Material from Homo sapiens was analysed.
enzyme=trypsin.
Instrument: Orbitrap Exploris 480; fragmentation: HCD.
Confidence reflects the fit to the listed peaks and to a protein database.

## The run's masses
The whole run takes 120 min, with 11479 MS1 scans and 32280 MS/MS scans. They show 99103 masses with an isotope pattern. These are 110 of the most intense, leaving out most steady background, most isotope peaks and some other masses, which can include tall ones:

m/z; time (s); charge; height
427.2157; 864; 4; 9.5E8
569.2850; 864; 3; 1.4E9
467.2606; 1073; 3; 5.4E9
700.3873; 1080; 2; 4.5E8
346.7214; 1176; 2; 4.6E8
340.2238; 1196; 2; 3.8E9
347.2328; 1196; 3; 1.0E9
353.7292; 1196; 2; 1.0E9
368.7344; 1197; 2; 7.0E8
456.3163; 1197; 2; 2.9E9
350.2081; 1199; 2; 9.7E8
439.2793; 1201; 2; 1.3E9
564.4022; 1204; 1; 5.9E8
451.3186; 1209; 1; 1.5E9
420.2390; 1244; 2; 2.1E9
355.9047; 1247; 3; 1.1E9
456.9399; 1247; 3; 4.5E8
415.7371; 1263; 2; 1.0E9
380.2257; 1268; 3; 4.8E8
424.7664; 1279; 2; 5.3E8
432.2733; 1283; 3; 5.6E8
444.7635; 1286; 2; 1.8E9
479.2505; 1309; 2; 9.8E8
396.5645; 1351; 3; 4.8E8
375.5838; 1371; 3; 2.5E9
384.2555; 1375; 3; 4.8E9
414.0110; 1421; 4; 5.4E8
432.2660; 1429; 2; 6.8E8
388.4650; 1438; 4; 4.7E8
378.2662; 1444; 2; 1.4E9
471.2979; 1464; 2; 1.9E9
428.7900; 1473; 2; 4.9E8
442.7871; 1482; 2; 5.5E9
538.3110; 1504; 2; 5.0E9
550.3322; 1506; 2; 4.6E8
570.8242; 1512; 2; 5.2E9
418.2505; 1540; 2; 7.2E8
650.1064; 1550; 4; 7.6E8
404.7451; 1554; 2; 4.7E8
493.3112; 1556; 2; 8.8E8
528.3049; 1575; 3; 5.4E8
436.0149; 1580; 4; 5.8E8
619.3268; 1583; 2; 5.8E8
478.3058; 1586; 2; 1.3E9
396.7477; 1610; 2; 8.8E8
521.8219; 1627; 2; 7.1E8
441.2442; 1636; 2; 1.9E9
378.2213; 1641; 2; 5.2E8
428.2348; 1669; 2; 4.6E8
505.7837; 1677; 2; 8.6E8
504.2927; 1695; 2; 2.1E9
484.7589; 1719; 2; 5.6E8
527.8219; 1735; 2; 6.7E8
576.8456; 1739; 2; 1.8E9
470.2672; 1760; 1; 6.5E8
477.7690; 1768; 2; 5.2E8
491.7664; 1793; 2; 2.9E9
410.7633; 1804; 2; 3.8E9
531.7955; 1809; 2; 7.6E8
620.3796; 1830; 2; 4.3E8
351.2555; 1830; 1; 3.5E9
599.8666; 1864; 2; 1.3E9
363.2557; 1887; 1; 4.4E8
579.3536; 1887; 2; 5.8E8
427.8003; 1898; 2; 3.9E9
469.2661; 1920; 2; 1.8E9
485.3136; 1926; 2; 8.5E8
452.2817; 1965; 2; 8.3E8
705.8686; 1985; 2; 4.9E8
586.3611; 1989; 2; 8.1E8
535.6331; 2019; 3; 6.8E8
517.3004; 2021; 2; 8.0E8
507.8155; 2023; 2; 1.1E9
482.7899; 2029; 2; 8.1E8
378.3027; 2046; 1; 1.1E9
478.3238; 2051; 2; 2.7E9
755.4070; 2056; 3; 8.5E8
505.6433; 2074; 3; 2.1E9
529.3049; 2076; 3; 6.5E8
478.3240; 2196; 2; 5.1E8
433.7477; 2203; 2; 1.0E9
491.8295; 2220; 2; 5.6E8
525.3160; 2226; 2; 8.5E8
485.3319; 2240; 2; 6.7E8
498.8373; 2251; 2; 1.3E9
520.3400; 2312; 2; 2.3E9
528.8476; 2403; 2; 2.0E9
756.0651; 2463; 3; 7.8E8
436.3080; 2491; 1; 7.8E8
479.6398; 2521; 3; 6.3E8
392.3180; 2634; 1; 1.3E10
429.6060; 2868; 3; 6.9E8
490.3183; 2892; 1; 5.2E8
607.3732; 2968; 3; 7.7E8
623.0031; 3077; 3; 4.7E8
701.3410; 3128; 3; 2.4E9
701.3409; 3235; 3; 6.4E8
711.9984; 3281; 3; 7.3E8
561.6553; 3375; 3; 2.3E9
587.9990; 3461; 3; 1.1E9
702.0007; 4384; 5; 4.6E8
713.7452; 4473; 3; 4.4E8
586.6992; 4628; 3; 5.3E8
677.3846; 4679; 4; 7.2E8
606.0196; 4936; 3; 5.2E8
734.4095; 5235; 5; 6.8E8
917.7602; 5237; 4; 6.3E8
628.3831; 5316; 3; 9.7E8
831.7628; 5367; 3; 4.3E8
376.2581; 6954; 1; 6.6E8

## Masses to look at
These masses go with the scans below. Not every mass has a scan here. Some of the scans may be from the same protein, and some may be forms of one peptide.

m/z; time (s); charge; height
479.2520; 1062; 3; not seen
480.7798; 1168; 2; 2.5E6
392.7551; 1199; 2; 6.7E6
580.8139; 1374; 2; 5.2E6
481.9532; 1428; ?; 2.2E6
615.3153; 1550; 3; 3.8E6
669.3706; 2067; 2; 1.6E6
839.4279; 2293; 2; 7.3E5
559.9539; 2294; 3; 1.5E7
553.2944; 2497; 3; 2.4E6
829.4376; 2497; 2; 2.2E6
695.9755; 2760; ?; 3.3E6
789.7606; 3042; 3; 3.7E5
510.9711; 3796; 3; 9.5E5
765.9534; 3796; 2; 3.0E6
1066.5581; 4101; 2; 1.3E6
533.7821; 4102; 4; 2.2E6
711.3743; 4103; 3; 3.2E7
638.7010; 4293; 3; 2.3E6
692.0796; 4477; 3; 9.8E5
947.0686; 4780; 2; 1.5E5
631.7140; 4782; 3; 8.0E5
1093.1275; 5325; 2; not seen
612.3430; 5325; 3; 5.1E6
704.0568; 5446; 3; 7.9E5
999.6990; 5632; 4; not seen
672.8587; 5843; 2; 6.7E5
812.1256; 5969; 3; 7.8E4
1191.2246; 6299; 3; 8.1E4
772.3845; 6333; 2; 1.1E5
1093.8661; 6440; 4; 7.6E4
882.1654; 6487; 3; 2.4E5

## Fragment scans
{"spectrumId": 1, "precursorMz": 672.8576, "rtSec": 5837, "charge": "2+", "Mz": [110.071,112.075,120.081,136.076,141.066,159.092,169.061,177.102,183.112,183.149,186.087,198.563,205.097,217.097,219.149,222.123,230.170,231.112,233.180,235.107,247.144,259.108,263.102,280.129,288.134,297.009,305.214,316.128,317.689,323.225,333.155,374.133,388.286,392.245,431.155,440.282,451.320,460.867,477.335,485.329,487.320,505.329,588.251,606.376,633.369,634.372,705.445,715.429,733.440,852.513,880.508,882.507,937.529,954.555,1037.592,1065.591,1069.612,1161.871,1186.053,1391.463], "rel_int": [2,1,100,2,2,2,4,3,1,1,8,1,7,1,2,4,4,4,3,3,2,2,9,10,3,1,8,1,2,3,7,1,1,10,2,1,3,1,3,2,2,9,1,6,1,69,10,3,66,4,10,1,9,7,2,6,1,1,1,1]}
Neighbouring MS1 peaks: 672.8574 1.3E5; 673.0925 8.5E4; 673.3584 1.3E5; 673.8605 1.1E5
Suggested sequence: (+304.21)-SIEVFGQFN [99%]
Assignments:
280.13	y2
392.25	b1
505.33	b2
634.37	b3
733.44	b4
880.51	b5
937.53	b6
1065.59	b7
263.10	y2-NH3
487.32	b2-H2O
715.43	b4-H2O
477.34	a2
606.38	a3
705.45	a4
852.51	a5
1037.59	a7
177.10	internal FG-CO
186.09	internal GQ
205.10	internal FG
219.15	internal VF-CO
247.14	internal VF
333.16	internal FGQ
120.08	immonium F
305.21	whole tag

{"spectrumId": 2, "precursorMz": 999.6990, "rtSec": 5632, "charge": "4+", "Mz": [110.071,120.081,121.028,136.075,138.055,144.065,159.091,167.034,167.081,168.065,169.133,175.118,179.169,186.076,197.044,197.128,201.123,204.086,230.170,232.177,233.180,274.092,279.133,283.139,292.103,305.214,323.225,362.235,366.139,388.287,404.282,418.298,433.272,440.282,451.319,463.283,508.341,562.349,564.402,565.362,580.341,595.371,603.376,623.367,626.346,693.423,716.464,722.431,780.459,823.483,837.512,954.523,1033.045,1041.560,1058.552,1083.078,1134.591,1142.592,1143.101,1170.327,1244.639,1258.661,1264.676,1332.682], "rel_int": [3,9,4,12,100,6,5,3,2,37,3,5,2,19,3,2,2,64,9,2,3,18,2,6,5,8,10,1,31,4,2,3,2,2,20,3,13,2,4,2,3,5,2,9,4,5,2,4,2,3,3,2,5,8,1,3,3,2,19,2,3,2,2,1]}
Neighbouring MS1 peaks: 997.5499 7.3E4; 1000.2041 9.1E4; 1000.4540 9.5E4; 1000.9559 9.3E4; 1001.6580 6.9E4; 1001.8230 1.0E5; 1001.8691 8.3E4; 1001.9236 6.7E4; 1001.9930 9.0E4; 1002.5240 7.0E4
Suggested sequence: (+304.21)-GAFISN(+1913.68)FSMTVDGK(+304.21) [90%]
Assignments:
451.32	y1
508.34	y2
623.37	y3
722.43	y4
823.48	y5
954.52	y6
362.24	b1
433.27	b2
580.34	b3
693.42	b4
780.46	b5
1041.56	b7
138.06	HexNAc fragment
144.07	HexNAc fragment
168.07	HexNAc-2H2O
186.08	HexNAc-H2O
204.09	HexNAc
274.09	NeuAc-H2O
292.10	NeuAc
366.14	HexHexNAc
1143.10	Y1²⁺
1244.64	Y2²⁺
201.12	internal IS
120.08	immonium F
305.21	whole tag

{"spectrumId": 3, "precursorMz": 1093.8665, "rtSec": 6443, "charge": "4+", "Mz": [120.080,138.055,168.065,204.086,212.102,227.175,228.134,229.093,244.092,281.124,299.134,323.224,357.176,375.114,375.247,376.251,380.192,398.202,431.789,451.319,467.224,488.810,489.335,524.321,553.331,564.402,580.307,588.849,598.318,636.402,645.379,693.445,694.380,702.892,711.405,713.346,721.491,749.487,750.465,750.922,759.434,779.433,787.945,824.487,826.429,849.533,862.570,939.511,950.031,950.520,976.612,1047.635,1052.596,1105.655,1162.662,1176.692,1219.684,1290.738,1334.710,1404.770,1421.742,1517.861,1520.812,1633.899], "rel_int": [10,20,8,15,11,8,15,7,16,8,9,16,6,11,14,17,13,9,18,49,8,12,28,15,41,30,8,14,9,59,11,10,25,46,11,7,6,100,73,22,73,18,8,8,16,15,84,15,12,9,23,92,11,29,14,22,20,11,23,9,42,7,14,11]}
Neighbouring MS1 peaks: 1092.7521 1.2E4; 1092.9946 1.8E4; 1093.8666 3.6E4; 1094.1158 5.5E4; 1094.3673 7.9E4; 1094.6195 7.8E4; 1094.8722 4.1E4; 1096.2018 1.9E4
Suggested sequence: (+304.21)-AIFILNEANNLGLLDPNSVSLIILVSDGDPTVGELK(+304.21) [99%]
Assignments:
451.32	y1
564.40	y2
693.45	y3
750.47	y4
849.53	y5
1047.64	y7
524.32	y7²⁺
1162.66	y8
1219.68	y9
1334.71	y10
1421.74	y11
1520.81	y12
1633.90	y13
376.25	b1
489.34	b2
636.40	b3
749.49	b4
862.57	b5
976.61	b6
1105.66	b7
1176.69	b8
1290.74	b9
1404.77	b10
1517.86	b11
721.49	a4
212.10	internal PN
227.18	internal IL
228.13	internal LN
229.09	internal NN
244.09	internal NE
281.12	internal PNS-H2O
299.13	internal PNS
357.18	internal LNE
375.11	internal SDGD
398.20	internal PNSV
598.32	internal PNSVSL
120.08	immonium F

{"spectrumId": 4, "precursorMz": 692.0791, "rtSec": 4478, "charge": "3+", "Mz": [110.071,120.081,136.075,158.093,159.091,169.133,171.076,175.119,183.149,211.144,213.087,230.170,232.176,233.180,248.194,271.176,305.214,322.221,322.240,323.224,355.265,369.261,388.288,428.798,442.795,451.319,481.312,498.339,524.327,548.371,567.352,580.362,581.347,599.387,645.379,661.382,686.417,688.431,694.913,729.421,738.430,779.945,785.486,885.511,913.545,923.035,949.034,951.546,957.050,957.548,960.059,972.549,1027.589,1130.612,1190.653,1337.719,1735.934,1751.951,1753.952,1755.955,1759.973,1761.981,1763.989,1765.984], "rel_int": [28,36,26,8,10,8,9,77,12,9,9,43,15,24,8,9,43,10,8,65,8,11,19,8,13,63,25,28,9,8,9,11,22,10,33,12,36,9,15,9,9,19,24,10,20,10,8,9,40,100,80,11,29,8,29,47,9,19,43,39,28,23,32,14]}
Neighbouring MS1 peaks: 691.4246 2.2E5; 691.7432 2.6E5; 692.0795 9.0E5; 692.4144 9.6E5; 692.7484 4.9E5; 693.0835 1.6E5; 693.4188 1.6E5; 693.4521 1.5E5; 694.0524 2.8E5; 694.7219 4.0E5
Suggested sequence: (+304.21)-K(+304.21)FYNQVSTPLLR [99%]
Assignments:
175.12	y1
498.34	y4
599.39	y5
686.42	y6
785.49	y7
913.55	y8
1027.59	y9
1190.65	y10
1337.72	y11
369.26	b1²⁺
442.80	b2²⁺
524.33	b3²⁺
581.35	b4²⁺
645.38	b5²⁺
694.91	b6²⁺
738.43	b7²⁺
158.09	y1-NH3
271.18	y2-NH3
481.31	y4-NH3
729.42	b7-H2O²⁺
779.95	b8-H2O²⁺
885.51	b10-NH3²⁺
120.08	immonium F
136.08	immonium Y
305.21	whole tag

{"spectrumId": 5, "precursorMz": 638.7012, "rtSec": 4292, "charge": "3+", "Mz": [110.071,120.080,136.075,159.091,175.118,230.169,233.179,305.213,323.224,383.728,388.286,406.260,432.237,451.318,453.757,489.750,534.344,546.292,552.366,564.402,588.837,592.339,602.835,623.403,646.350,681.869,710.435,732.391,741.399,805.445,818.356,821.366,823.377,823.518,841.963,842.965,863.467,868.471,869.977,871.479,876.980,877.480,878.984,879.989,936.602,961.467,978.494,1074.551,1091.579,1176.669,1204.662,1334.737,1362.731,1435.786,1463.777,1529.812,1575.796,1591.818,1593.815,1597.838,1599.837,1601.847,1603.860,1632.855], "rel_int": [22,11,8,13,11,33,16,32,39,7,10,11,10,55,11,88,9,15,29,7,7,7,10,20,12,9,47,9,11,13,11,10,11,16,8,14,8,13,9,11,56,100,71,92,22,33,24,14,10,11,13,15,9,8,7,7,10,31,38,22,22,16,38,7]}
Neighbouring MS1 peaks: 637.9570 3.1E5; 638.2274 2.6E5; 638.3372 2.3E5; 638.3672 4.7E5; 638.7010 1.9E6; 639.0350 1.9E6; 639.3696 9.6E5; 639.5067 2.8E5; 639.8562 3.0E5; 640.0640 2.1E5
Suggested sequence: (+304.21)-TWRN(+0.98)DLISATK(+304.21) [99%]
Assignments:
451.32	y1
552.37	y2
623.40	y3
710.44	y4
823.52	y5
936.60	y6
406.26	b1
592.34	b2
863.47	b4
432.24	b4²⁺
978.49	b5
489.75	b5²⁺
1091.58	b6
546.29	b6²⁺
1204.66	b7
602.84	b7²⁺
646.35	b8²⁺
1362.73	b9
681.87	b9²⁺
1463.78	b10
732.39	b10²⁺
961.47	b5-NH3
1074.55	b6-NH3
1176.67	a7
1334.74	a9
1435.79	a10
159.09	immonium W
305.21	whole tag

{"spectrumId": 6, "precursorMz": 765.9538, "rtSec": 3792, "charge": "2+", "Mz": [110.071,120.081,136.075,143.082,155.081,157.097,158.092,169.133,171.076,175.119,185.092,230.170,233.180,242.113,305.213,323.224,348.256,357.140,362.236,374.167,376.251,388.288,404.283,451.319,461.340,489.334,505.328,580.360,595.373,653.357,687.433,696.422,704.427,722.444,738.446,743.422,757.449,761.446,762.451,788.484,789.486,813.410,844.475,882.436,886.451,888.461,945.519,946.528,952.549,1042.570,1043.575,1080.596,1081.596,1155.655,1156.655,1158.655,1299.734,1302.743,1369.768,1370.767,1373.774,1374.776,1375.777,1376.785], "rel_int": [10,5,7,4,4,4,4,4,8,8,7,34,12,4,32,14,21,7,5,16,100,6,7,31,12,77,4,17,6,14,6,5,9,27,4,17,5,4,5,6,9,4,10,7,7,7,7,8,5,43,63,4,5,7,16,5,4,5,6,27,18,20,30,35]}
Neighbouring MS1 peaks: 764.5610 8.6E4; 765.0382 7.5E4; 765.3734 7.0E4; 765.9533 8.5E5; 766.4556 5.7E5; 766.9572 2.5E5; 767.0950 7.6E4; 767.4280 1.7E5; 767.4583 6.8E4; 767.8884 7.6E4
Suggested sequence: (+304.21)-ALPTTYEK(+304.21) [99%]
Assignments:
451.32	y1
580.36	y2
743.42	y3
844.48	y4
945.52	y5
1042.57	y6
1155.66	y7
376.25	b1
489.33	b2
687.43	b4
788.48	b5
1080.60	b7
348.26	a1
461.34	a2
136.08	immonium Y
305.21	whole tag
946.53	y5 iso1

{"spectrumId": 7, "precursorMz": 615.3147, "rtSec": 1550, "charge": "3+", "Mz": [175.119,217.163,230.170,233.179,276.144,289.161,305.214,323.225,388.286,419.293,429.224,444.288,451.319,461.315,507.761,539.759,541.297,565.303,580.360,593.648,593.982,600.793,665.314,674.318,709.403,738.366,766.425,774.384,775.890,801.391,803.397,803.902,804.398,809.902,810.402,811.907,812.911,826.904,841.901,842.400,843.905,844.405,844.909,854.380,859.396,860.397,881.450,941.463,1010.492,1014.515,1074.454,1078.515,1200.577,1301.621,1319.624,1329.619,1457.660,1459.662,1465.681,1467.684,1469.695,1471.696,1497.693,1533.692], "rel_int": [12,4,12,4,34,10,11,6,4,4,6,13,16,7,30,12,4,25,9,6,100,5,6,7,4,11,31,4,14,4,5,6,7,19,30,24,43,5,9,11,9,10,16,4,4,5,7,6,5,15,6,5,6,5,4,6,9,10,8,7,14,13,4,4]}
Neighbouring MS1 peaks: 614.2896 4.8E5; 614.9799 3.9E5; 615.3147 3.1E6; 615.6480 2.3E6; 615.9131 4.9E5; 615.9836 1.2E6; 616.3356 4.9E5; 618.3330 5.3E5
Suggested sequence: (+304.21)-RPM(+15.99)EEDGEEK(+304.21) [90%]
Assignments:
451.32	y1
580.36	y2
709.40	y3
766.43	y4
881.45	y5
1010.49	y6
461.32	b1
1078.52	b6
539.76	b6²⁺
1319.62	y9-CH4SO
1014.52	b6-CH4SO
1200.58	b8-CH4SO
1329.62	b9-CH4SO
593.98	precursor-CH4SO³⁺
305.21	whole tag

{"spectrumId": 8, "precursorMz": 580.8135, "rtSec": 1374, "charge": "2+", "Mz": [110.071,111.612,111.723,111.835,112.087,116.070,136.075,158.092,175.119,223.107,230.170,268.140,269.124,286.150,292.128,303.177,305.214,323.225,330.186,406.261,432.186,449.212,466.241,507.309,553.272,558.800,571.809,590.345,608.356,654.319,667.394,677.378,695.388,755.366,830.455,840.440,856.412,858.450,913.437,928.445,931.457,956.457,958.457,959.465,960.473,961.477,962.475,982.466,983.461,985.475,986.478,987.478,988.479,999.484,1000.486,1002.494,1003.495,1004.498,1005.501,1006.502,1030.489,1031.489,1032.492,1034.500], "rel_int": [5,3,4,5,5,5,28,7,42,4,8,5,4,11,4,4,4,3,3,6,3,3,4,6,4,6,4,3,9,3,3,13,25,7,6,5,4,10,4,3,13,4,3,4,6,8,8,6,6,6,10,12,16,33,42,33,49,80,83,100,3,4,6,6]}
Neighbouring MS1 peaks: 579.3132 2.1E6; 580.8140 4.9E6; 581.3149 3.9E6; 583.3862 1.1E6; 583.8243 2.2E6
Suggested sequence: (+304.21)-TTTSYQR [99%]
Assignments:
175.12	y1
303.18	y2
466.24	y3
553.27	y4
654.32	y5
755.37	y6
406.26	b1
507.31	b2
608.36	b3
695.39	b4
858.45	b5
158.09	y1-NH3
286.15	y2-NH3
449.21	y3-NH3
590.35	b3-H2O
677.38	b4-H2O
840.44	b5-H2O
667.39	a4
830.46	a5
571.81	precursor-H2O²⁺
112.09	immonium R-NH3
136.08	immonium Y
305.21	whole tag

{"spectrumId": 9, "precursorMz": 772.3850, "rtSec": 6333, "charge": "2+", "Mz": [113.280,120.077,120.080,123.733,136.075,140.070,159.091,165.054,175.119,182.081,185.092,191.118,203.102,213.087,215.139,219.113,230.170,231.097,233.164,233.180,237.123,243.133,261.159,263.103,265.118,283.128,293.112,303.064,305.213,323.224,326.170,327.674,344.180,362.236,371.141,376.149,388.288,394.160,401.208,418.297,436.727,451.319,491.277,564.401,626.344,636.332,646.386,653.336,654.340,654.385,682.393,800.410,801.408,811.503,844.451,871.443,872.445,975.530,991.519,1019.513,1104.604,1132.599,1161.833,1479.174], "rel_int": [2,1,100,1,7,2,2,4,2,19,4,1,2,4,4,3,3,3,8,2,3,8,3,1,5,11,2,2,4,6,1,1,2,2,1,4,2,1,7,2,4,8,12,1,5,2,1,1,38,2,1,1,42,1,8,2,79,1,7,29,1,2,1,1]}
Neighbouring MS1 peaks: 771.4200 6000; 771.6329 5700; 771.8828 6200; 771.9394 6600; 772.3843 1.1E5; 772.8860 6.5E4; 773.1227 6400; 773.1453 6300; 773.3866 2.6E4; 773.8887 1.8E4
Suggested sequence: (+304.21)-GEYFAFLETY [99%]
Assignments:
182.08	y1
283.13	y2
362.24	b1
491.28	b2
654.34	b3
801.41	b4
872.45	b5
1019.51	b6
1132.60	b7
265.12	y2-H2O
394.16	y3-H2O
636.33	b3-H2O
626.34	a3
844.45	a5
991.52	a6
1104.60	a7
191.12	internal FA-CO
203.10	internal ET-CO
213.09	internal ET-H2O
215.14	internal LE-CO
219.11	internal FA
231.10	internal ET
233.16	internal FL-CO
243.13	internal LE
261.16	internal FL
293.11	internal EY
326.17	internal LET-H2O
344.18	internal LET
120.08	immonium F
136.08	immonium Y
305.21	whole tag

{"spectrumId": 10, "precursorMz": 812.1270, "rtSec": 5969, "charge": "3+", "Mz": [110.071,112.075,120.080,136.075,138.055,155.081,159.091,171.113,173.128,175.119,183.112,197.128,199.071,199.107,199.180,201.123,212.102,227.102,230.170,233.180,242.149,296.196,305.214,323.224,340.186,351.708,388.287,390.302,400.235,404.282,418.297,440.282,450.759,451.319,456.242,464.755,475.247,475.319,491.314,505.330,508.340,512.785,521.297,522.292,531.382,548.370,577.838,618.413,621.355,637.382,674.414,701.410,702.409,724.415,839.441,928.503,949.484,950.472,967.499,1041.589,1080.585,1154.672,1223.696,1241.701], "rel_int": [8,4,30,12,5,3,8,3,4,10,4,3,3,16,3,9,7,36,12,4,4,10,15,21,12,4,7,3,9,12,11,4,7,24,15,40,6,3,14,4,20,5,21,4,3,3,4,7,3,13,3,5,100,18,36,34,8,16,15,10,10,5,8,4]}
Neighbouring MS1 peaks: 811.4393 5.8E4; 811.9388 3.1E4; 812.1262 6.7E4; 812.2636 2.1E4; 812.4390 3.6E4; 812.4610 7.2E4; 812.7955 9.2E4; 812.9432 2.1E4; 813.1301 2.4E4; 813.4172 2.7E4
Suggested sequence: (+304.21)-VSPNPELLSLLQN(+0.98)SEGK(+304.21) [99%]
Assignments:
451.32	y1
508.34	y2
637.38	y3
724.42	y4
839.44	y5
967.50	y6
1080.59	y7
404.28	b1
491.31	b2
702.41	b4
928.50	b6
1041.59	b7
1154.67	b8
1241.70	b9
949.48	y6-H2O
950.47	y6-NH3
475.25	y6-H2O²⁺
1223.70	b9-H2O
674.41	a4
173.13	internal LS-CO
183.11	internal LS-H2O
199.11	internal PE-CO
201.12	internal LS
212.10	internal PN
227.10	internal PE
242.15	internal LQ
340.19	internal PEL
305.21	whole tag

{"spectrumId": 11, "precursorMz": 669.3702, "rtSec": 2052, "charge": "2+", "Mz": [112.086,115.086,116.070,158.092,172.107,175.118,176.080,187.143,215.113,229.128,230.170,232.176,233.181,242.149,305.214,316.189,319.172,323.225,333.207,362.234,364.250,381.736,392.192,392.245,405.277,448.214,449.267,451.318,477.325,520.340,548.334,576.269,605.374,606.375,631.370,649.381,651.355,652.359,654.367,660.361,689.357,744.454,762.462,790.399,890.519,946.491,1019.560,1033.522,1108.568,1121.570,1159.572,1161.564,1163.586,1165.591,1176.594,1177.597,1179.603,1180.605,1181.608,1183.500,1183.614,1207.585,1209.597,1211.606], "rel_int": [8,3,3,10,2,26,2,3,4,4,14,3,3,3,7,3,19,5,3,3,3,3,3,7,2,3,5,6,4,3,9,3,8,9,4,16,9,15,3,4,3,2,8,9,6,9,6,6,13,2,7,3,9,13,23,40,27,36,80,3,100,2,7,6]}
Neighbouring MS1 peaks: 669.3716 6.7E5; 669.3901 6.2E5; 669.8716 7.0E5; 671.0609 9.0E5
Suggested sequence: (+304.21)-SGVTIQESGR [99%]
Assignments:
175.12	y1
319.17	y3
448.21	y4
576.27	y5
689.36	y6
790.40	y7
946.49	y9
392.25	b1
449.27	b2
548.33	b3
649.38	b4
762.46	b5
890.52	b6
1019.56	b7
158.09	y1-NH3
215.11	y2-NH3
631.37	b4-H2O
744.45	b5-H2O
364.25	a1
520.34	a3
660.36	precursor-H2O²⁺
112.09	immonium R-NH3
305.21	whole tag

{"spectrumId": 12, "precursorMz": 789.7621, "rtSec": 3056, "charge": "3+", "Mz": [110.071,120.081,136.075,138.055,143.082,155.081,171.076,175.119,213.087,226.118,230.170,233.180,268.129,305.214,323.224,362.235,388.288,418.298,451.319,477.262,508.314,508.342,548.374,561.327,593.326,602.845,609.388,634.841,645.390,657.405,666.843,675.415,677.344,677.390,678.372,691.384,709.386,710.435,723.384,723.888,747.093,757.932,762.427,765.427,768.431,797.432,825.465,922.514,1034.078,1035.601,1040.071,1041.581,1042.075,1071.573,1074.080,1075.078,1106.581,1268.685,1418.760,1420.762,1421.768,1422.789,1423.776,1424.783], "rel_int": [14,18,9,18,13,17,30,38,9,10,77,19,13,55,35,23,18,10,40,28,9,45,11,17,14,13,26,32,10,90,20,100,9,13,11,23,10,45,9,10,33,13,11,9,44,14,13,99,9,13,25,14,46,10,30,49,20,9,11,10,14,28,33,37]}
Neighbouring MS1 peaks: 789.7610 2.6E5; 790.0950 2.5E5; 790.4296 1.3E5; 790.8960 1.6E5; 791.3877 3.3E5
Suggested sequence: (+304.21)-GDK(+304.21)M(+15.99)EM(+15.99)LPDTTGK(+304.21) [99%]
Assignments:
451.32	y1
508.34	y2
609.39	y3
710.44	y4
825.47	y5
922.51	y6
1035.60	y7
362.24	b1
477.26	b2
593.33	b5²⁺
666.84	b6²⁺
723.38	b7²⁺
1268.69	b6-CH4SO
768.43	precursor-CH4SO³⁺
709.39	internal K(+304.21)M(+15.99)E
305.21	whole tag
723.89	b7²⁺ iso1

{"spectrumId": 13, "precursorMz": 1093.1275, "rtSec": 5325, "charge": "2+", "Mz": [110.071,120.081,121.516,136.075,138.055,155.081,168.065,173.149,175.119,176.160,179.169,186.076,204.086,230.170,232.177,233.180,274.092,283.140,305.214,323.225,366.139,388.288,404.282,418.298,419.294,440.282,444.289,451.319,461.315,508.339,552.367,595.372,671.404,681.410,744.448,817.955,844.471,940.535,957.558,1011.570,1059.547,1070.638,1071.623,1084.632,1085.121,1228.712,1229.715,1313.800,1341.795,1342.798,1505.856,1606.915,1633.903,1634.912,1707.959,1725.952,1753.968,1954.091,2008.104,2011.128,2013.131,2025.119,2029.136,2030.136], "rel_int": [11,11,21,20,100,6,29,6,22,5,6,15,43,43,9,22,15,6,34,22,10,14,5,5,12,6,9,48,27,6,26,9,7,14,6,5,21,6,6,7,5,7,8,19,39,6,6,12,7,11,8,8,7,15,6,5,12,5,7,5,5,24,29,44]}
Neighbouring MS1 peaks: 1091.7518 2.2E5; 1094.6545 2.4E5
Suggested sequence: (+304.21)-RPWNVASLIYETK(+304.21) [99%]
Assignments:
451.32	y1
552.37	y2
681.41	y3
844.47	y4
1070.64	y6
461.32	b1
744.45	b3
957.56	b5
1228.71	b8
1341.80	b9
671.40	b9²⁺
1633.90	b11
940.54	b5-NH3
1011.57	b6-NH3
1313.80	a9
136.08	immonium Y
305.21	whole tag
1229.72	b8 iso1
1342.80	b9 iso1
1634.91	b11 iso1

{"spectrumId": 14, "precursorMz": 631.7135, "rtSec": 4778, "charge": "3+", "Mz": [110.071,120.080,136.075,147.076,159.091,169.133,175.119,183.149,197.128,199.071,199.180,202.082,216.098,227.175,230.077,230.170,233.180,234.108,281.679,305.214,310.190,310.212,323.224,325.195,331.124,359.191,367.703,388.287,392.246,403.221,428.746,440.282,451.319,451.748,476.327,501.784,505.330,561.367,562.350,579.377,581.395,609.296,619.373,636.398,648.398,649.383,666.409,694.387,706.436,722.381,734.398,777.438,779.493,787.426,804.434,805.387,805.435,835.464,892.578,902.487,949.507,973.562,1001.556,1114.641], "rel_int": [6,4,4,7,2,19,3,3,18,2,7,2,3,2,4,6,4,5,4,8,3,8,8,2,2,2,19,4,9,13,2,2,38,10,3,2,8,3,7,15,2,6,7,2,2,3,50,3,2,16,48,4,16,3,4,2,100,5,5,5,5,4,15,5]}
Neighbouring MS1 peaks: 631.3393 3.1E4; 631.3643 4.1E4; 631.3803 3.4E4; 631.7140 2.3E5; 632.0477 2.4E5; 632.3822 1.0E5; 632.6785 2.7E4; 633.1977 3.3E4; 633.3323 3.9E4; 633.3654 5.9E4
Suggested sequence: (+304.21)-SINDAPVLISQK(+304.21) [99%]
Assignments:
451.32	y1
579.38	y2
666.41	y3
779.49	y4
892.58	y5
392.25	b1
505.33	b2
619.37	b3
734.40	b4
805.44	b5
902.49	b6
1001.56	b7
1114.64	b8
561.37	y2-H2O
562.35	y2-NH3
281.68	y2-NH3²⁺
648.40	y3-H2O
649.38	y3-NH3
325.20	y3-NH3²⁺
787.43	b5-H2O
777.44	a5
973.56	a7
169.13	internal PV-CO
197.13	internal PV
199.18	internal LI-CO
202.08	internal ND-CO
216.10	internal SQ
227.18	internal LI
230.08	internal ND
310.21	internal PVL
305.21	whole tag

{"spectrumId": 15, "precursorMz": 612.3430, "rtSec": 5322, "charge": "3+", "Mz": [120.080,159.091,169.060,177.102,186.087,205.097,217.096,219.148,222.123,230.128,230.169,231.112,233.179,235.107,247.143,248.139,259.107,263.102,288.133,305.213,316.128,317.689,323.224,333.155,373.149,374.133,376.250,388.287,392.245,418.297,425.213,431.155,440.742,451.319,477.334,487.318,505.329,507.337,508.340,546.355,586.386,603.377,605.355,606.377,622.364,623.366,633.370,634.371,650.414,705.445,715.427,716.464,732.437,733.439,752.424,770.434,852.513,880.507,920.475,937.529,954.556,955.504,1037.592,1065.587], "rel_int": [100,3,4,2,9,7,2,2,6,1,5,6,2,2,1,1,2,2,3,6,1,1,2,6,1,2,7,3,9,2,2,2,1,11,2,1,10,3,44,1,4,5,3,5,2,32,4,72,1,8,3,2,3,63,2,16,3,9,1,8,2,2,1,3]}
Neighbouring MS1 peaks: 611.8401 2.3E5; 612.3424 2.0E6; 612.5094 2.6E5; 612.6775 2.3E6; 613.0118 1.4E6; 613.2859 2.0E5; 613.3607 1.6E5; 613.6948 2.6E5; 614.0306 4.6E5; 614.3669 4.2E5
Against scan 1, this peptide measures about 490.31 Da heavier. The peaks in common include scan 1's b1, b2, b3, b4, b5, b6 and b7. Moved by the same mass: that scan's y2 to 770.43 (y4 here).
Suggested sequence: (+304.21)-SIEVFGQFN(+0.98)GK(+304.21) [99%]
Assignments:
451.32	y1
508.34	y2
623.37	y3
770.43	y4
392.25	b1
505.33	b2
634.37	b3
733.44	b4
880.51	b5
937.53	b6
1065.59	b7
605.36	y3-H2O
752.42	y4-H2O
487.32	b2-H2O
715.43	b4-H2O
477.33	a2
606.38	a3
705.45	a4
852.51	a5
1037.59	a7
177.10	internal FG-CO
186.09	internal GQ
205.10	internal FG
219.15	internal VF-CO
235.11	internal FN(+0.98)-CO
247.14	internal VF
263.10	internal FN(+0.98)
333.16	internal FGQ
120.08	immonium F
305.21	whole tag

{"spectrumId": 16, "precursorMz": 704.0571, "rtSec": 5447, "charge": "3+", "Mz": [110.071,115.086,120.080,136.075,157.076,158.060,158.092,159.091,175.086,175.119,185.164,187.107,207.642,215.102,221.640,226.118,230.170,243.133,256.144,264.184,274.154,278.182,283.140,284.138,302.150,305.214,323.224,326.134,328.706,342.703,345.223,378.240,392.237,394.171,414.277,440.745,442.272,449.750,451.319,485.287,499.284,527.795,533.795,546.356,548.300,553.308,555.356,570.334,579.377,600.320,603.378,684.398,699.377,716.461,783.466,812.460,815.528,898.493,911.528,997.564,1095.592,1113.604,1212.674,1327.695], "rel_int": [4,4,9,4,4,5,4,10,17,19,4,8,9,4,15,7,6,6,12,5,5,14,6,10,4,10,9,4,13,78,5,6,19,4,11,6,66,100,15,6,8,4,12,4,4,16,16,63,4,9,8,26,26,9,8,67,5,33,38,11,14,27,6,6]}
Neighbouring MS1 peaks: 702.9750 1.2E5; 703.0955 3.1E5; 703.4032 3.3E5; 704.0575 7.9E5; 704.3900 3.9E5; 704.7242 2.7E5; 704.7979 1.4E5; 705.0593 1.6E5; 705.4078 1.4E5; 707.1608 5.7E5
Suggested sequence: (+304.21)-HLEVDVW(+15.99)VIEPQGLR [90%]
Assignments:
175.12	y1
345.22	y3
570.33	y5
699.38	y6
812.46	y7
911.53	y8
1113.60	y9
1212.67	y10
1327.70	y11
442.27	b1
221.64	b1²⁺
555.36	b2
278.18	b2²⁺
684.40	b3
342.70	b3²⁺
783.47	b4
392.24	b4²⁺
898.49	b5
449.75	b5²⁺
997.56	b6
499.28	b6²⁺
600.32	b7²⁺
158.09	y1-NH3
553.31	y5-NH3
1095.59	y9-H2O
548.30	y9-H2O²⁺
440.75	b5-H2O²⁺
414.28	a1
187.11	internal VD-CO
215.10	internal VD
226.12	internal PQ
243.13	internal LE
274.15	internal VW(+15.99)-CO
283.14	internal PQG
302.15	internal VW(+15.99)
110.07	immonium H
159.09	immonium W
305.21	whole tag

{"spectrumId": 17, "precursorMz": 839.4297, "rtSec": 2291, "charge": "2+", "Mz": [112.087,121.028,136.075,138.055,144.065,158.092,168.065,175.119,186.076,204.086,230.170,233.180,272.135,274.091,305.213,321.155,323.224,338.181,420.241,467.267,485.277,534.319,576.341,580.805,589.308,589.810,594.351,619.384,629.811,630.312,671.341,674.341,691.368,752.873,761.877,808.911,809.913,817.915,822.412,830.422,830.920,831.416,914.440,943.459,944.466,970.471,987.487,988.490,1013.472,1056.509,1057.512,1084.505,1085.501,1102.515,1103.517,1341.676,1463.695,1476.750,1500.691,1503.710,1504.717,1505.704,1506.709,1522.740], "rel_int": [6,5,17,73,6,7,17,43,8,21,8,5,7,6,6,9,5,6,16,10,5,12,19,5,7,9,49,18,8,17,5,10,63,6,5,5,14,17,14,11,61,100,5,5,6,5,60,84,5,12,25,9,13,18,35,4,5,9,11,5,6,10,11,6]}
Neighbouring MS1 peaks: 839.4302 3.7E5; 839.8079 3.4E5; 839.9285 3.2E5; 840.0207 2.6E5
Suggested sequence: (+304.21)-DRDGNTLTYYR [99%]
Assignments:
175.12	y1
338.18	y2
987.49	y8
1102.52	y9
629.81	y10²⁺
420.24	b1
576.34	b2
691.37	b3
589.31	b8²⁺
158.09	y1-NH3
321.16	y2-NH3
1084.51	y9-H2O
674.34	b3-NH3
830.42	precursor-H2O²⁺
830.92	precursor-NH3²⁺
112.09	immonium R-NH3
136.08	immonium Y
305.21	whole tag
589.81	b8²⁺ iso1
831.42	precursor-NH3²⁺ iso1

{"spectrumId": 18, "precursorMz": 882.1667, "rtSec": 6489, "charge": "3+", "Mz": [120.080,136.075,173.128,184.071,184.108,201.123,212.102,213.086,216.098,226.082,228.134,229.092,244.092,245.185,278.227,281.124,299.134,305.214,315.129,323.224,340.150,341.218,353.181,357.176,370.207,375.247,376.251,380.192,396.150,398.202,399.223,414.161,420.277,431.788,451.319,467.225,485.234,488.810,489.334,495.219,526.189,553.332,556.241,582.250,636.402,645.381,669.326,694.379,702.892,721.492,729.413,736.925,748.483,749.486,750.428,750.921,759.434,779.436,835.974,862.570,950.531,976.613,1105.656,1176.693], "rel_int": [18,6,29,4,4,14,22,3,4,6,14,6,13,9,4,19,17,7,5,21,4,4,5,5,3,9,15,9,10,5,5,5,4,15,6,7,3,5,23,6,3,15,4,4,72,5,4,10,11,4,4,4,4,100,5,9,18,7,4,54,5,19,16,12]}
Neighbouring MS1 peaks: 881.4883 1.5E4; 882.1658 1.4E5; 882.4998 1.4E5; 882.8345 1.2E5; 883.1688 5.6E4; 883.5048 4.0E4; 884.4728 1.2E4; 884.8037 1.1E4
Relative to scan 3, this peptide measures about 1727.96 Da lighter. Shared peaks include scan 3's b1, b2, b3, b4, b5, b6, b7 and b8.
Suggested sequence: (+304.21)-AIFILNEANNLGLLDPNSVSLI [90%]
Assignments:
245.19	y2
729.41	y7
376.25	b1
489.33	b2
636.40	b3
749.49	b4
862.57	b5
976.61	b6
1105.66	b7
1176.69	b8
721.49	a4
173.13	internal SL-CO
184.11	internal PN-CO
201.12	internal SL
212.10	internal PN
213.09	internal DP
216.10	internal NE-CO
226.08	internal NE-H2O
228.13	internal LN
229.09	internal NN
244.09	internal NE
281.12	internal PNS-H2O
299.13	internal PNS
315.13	internal NEA
341.22	internal ILN
357.18	internal LNE
398.20	internal PNSV
399.22	internal GLLD
414.16	internal DPNS
485.23	internal PNSVS
120.08	immonium F
305.21	whole tag

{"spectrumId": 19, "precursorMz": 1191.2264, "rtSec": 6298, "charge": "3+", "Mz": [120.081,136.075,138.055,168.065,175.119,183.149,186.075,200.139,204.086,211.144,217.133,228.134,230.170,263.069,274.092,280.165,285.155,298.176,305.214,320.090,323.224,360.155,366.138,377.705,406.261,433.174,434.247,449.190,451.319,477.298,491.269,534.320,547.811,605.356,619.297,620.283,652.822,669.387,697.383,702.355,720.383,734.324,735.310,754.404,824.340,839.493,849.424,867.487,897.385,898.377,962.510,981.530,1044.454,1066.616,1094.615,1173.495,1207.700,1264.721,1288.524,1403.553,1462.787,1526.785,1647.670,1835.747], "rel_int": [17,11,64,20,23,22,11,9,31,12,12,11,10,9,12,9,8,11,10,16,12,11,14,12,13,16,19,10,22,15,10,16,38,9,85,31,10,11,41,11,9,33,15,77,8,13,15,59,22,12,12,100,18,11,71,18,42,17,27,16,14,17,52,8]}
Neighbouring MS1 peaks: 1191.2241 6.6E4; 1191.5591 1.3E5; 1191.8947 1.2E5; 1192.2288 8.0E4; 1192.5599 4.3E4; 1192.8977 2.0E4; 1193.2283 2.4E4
Suggested sequence: (+304.21)-TAGYGINILGM(+15.99)DPLSTPFDN(+0.98)EFYN(+0.98)GLC(+57.02)NR [95%]
Assignments:
175.12	y1
449.19	y3
619.30	y5
734.32	y6
897.39	y7
1044.45	y8
1173.50	y9
1288.52	y10
1403.55	y11
1647.67	y13
824.34	y13²⁺
1835.75	y15
406.26	b1
477.30	b2
534.32	b3
697.38	b4
754.40	b5
867.49	b6
981.53	b7
1094.62	b8
1207.70	b9
1264.72	b10
1526.79	b12
1462.79	b12-CH4SO
669.39	a4
839.49	a6
1066.62	a8
183.15	internal PL-CO
200.14	internal IN-CO
211.14	internal PL
228.13	internal IN
263.07	internal M(+15.99)D
280.17	internal PLS-H2O
285.16	internal GIN
298.18	internal PLS
320.09	internal GM(+15.99)D
360.16	internal PFD
433.17	internal LGM(+15.99)D
120.08	immonium F
136.08	immonium Y
305.21	whole tag

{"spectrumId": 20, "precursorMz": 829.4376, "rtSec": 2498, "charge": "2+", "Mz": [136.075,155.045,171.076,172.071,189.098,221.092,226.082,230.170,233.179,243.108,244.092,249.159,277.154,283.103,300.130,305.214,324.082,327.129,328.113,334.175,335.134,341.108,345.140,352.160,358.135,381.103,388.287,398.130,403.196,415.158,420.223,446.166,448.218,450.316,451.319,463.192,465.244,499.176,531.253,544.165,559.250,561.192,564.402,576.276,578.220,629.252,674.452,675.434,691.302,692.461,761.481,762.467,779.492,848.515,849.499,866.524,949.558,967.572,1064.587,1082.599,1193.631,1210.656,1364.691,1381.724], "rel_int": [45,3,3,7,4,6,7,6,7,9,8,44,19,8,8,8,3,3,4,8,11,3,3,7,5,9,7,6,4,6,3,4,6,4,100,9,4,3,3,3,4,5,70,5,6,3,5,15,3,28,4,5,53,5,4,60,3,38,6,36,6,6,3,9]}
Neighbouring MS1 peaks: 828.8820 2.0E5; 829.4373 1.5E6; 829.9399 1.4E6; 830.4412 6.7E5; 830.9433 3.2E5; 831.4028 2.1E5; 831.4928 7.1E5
Suggested sequence: IYGNQDTSSQLK(+304.21) [99%]
Assignments:
451.32	y1
564.40	y2
692.46	y3
779.49	y4
866.52	y5
967.57	y6
1082.60	y7
1210.66	y8
1381.72	y10
277.15	b2
334.18	b3
448.22	b4
576.28	b5
691.30	b6
674.45	y3-H2O
675.43	y3-NH3
761.48	y4-H2O
762.47	y4-NH3
848.52	y5-H2O
849.50	y5-NH3
949.56	y6-H2O
1064.59	y7-H2O
1193.63	y8-NH3
1364.69	y10-NH3
559.25	b5-NH3
249.16	a2
420.22	a4
172.07	internal GN
221.09	internal YG
243.11	internal NQ
244.09	internal QD
300.13	internal GNQ
327.13	internal QDT-H2O
335.13	internal YGN
345.14	internal QDT
358.14	internal NQD
415.16	internal GNQD
463.19	internal YGNQ
136.08	immonium Y
305.21	whole tag

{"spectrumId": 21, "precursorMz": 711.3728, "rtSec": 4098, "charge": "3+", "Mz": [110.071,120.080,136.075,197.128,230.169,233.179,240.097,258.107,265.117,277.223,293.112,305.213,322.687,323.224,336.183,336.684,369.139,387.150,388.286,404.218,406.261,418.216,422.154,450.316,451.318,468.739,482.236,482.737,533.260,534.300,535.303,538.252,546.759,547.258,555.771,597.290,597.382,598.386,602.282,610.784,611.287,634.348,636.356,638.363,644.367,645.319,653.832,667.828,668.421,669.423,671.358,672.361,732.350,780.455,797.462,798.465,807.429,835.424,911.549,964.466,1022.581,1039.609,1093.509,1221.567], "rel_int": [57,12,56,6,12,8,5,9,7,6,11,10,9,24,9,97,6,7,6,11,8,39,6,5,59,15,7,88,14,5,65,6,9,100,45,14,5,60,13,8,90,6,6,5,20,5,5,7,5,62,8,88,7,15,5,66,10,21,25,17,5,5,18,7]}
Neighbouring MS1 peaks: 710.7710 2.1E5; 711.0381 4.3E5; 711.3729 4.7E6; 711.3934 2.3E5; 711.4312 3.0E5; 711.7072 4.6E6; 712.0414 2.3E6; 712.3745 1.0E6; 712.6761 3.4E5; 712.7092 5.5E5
Suggested sequence: (+304.21)-TEHYEEQIEAFK(+304.21) [99%]
Assignments:
451.32	y1
598.39	y2
669.42	y3
798.47	y4
911.55	y5
1039.61	y6
406.26	b1
535.30	b2
672.36	b3
336.68	b3²⁺
835.42	b4
418.22	b4²⁺
964.47	b5
482.74	b5²⁺
1093.51	b6
547.26	b6²⁺
1221.57	b7
611.29	b7²⁺
667.83	b8²⁺
732.35	b9²⁺
780.46	y4-H2O
1022.58	y6-NH3
538.25	b6-H2O²⁺
602.28	b7-H2O²⁺
644.37	a3
807.43	a4
240.10	internal EQ-H2O
258.11	internal EQ
265.12	internal YE-CO
293.11	internal YE
369.14	internal EEQ-H2O
387.15	internal EEQ
422.15	internal YEE
110.07	immonium H
120.08	immonium F
136.08	immonium Y
305.21	whole tag

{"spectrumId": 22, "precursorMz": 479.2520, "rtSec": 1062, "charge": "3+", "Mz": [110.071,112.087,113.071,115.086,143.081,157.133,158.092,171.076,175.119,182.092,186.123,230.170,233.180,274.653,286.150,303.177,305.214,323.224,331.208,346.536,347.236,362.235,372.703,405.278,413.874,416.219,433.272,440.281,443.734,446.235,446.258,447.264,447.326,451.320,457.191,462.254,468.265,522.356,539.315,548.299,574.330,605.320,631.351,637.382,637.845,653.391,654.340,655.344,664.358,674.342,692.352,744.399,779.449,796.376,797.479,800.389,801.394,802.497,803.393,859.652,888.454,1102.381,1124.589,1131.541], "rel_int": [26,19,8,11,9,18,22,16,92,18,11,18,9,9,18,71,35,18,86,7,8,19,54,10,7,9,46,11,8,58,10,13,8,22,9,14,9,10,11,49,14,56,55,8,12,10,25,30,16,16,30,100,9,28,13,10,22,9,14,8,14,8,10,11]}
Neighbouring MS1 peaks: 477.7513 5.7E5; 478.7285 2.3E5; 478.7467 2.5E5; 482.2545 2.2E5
Suggested sequence: no confident match

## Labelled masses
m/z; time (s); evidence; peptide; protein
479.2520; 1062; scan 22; unlabelled; -
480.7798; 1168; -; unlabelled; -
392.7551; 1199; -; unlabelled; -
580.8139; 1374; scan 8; (+304.21)-TTTSYQR; SYNPO2 (or a close relative)
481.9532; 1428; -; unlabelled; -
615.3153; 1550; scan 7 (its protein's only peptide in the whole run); (+304.21)-RPM(+15.99)EEDGEEK(+304.21); ILF3 (rests on one peptide)
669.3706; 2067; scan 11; (+304.21)-SGVTIQESGR; SYNPO2
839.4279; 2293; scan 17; (+304.21)-DRDGNTLTYYR; C9
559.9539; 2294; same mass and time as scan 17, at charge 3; (+304.21)-DRDGNTLTYYR; C9
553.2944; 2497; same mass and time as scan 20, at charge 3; IYGNQDTSSQLK(+304.21); ITIH2
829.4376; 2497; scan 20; IYGNQDTSSQLK(+304.21); ITIH2
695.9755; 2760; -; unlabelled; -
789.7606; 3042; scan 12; (+304.21)-GDK(+304.21)M(+15.99)EM(+15.99)LPDTTGK(+304.21); SYNPO2 (or a close relative)
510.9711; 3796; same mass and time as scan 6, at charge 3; (+304.21)-ALPTTYEK(+304.21); C9
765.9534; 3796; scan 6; (+304.21)-ALPTTYEK(+304.21); C9
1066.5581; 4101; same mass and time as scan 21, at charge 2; (+304.21)-TEHYEEQIEAFK(+304.21); C9
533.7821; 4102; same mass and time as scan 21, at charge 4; (+304.21)-TEHYEEQIEAFK(+304.21); C9
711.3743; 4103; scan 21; (+304.21)-TEHYEEQIEAFK(+304.21); C9
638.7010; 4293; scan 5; (+304.21)-TWRN(+0.98)DLISATK(+304.21); ITIH2
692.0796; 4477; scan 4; (+304.21)-K(+304.21)FYNQVSTPLLR; ITIH2
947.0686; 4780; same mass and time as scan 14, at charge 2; (+304.21)-SINDAPVLISQK(+304.21); C9
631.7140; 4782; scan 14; (+304.21)-SINDAPVLISQK(+304.21); C9
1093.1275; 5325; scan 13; (+304.21)-RPWNVASLIYETK(+304.21); C9
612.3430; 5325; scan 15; (+304.21)-SIEVFGQFN(+0.98)GK(+304.21); C9
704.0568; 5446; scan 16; (+304.21)-HLEVDVW(+15.99)VIEPQGLR; ITIH2
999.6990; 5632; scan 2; (+304.21)-GAFISN(+1913.68)FSMTVDGK(+304.21); ITIH2
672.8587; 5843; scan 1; (+304.21)-SIEVFGQFN; C9
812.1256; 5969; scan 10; (+304.21)-VSPNPELLSLLQN(+0.98)SEGK(+304.21); SYNPO2 (or a close relative)
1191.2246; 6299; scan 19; (+304.21)-TAGYGINILGM(+15.99)DPLSTPFDN(+0.98)EFYN(+0.98)GLC(+57.02)NR; C9
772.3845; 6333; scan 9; (+304.21)-GEYFAFLETY; C9
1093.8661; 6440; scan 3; (+304.21)-AIFILNEANNLGLLDPNSVSLIILVSDGDPTVGELK(+304.21); ITIH2
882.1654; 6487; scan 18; (+304.21)-AIFILNEANNLGLLDPNSVSLI; ITIH2

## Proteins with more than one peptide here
- Scans 1, 6, 9, 13, 14, 15, 17, 19 and 21: 9 peptides of Complement component C9 (C9, P02748). These scans cover residues 66-76, 155-207, 214-225, 325-342 and 461-472 of its 559 residues.
- Scans 2, 3, 4, 5, 16, 18 and 20: 7 peptides of Inter-alpha-trypsin inhibitor heavy chain H2 (ITIH2, P19823). These scans cover residues 113-126, 208-222, 357-367, 395-430 and 476-499 of its 946 residues.
- Scans 8, 10, 11 and 12: 4 peptides of Isoform 2 of Synaptopodin-2 (SYNPO2, Q9UMS6-2). These scans cover residues 478-490, 532-538, 704-720 and 1079-1088 of its 1261 residues. 3 of the peptides could also come from a close relative.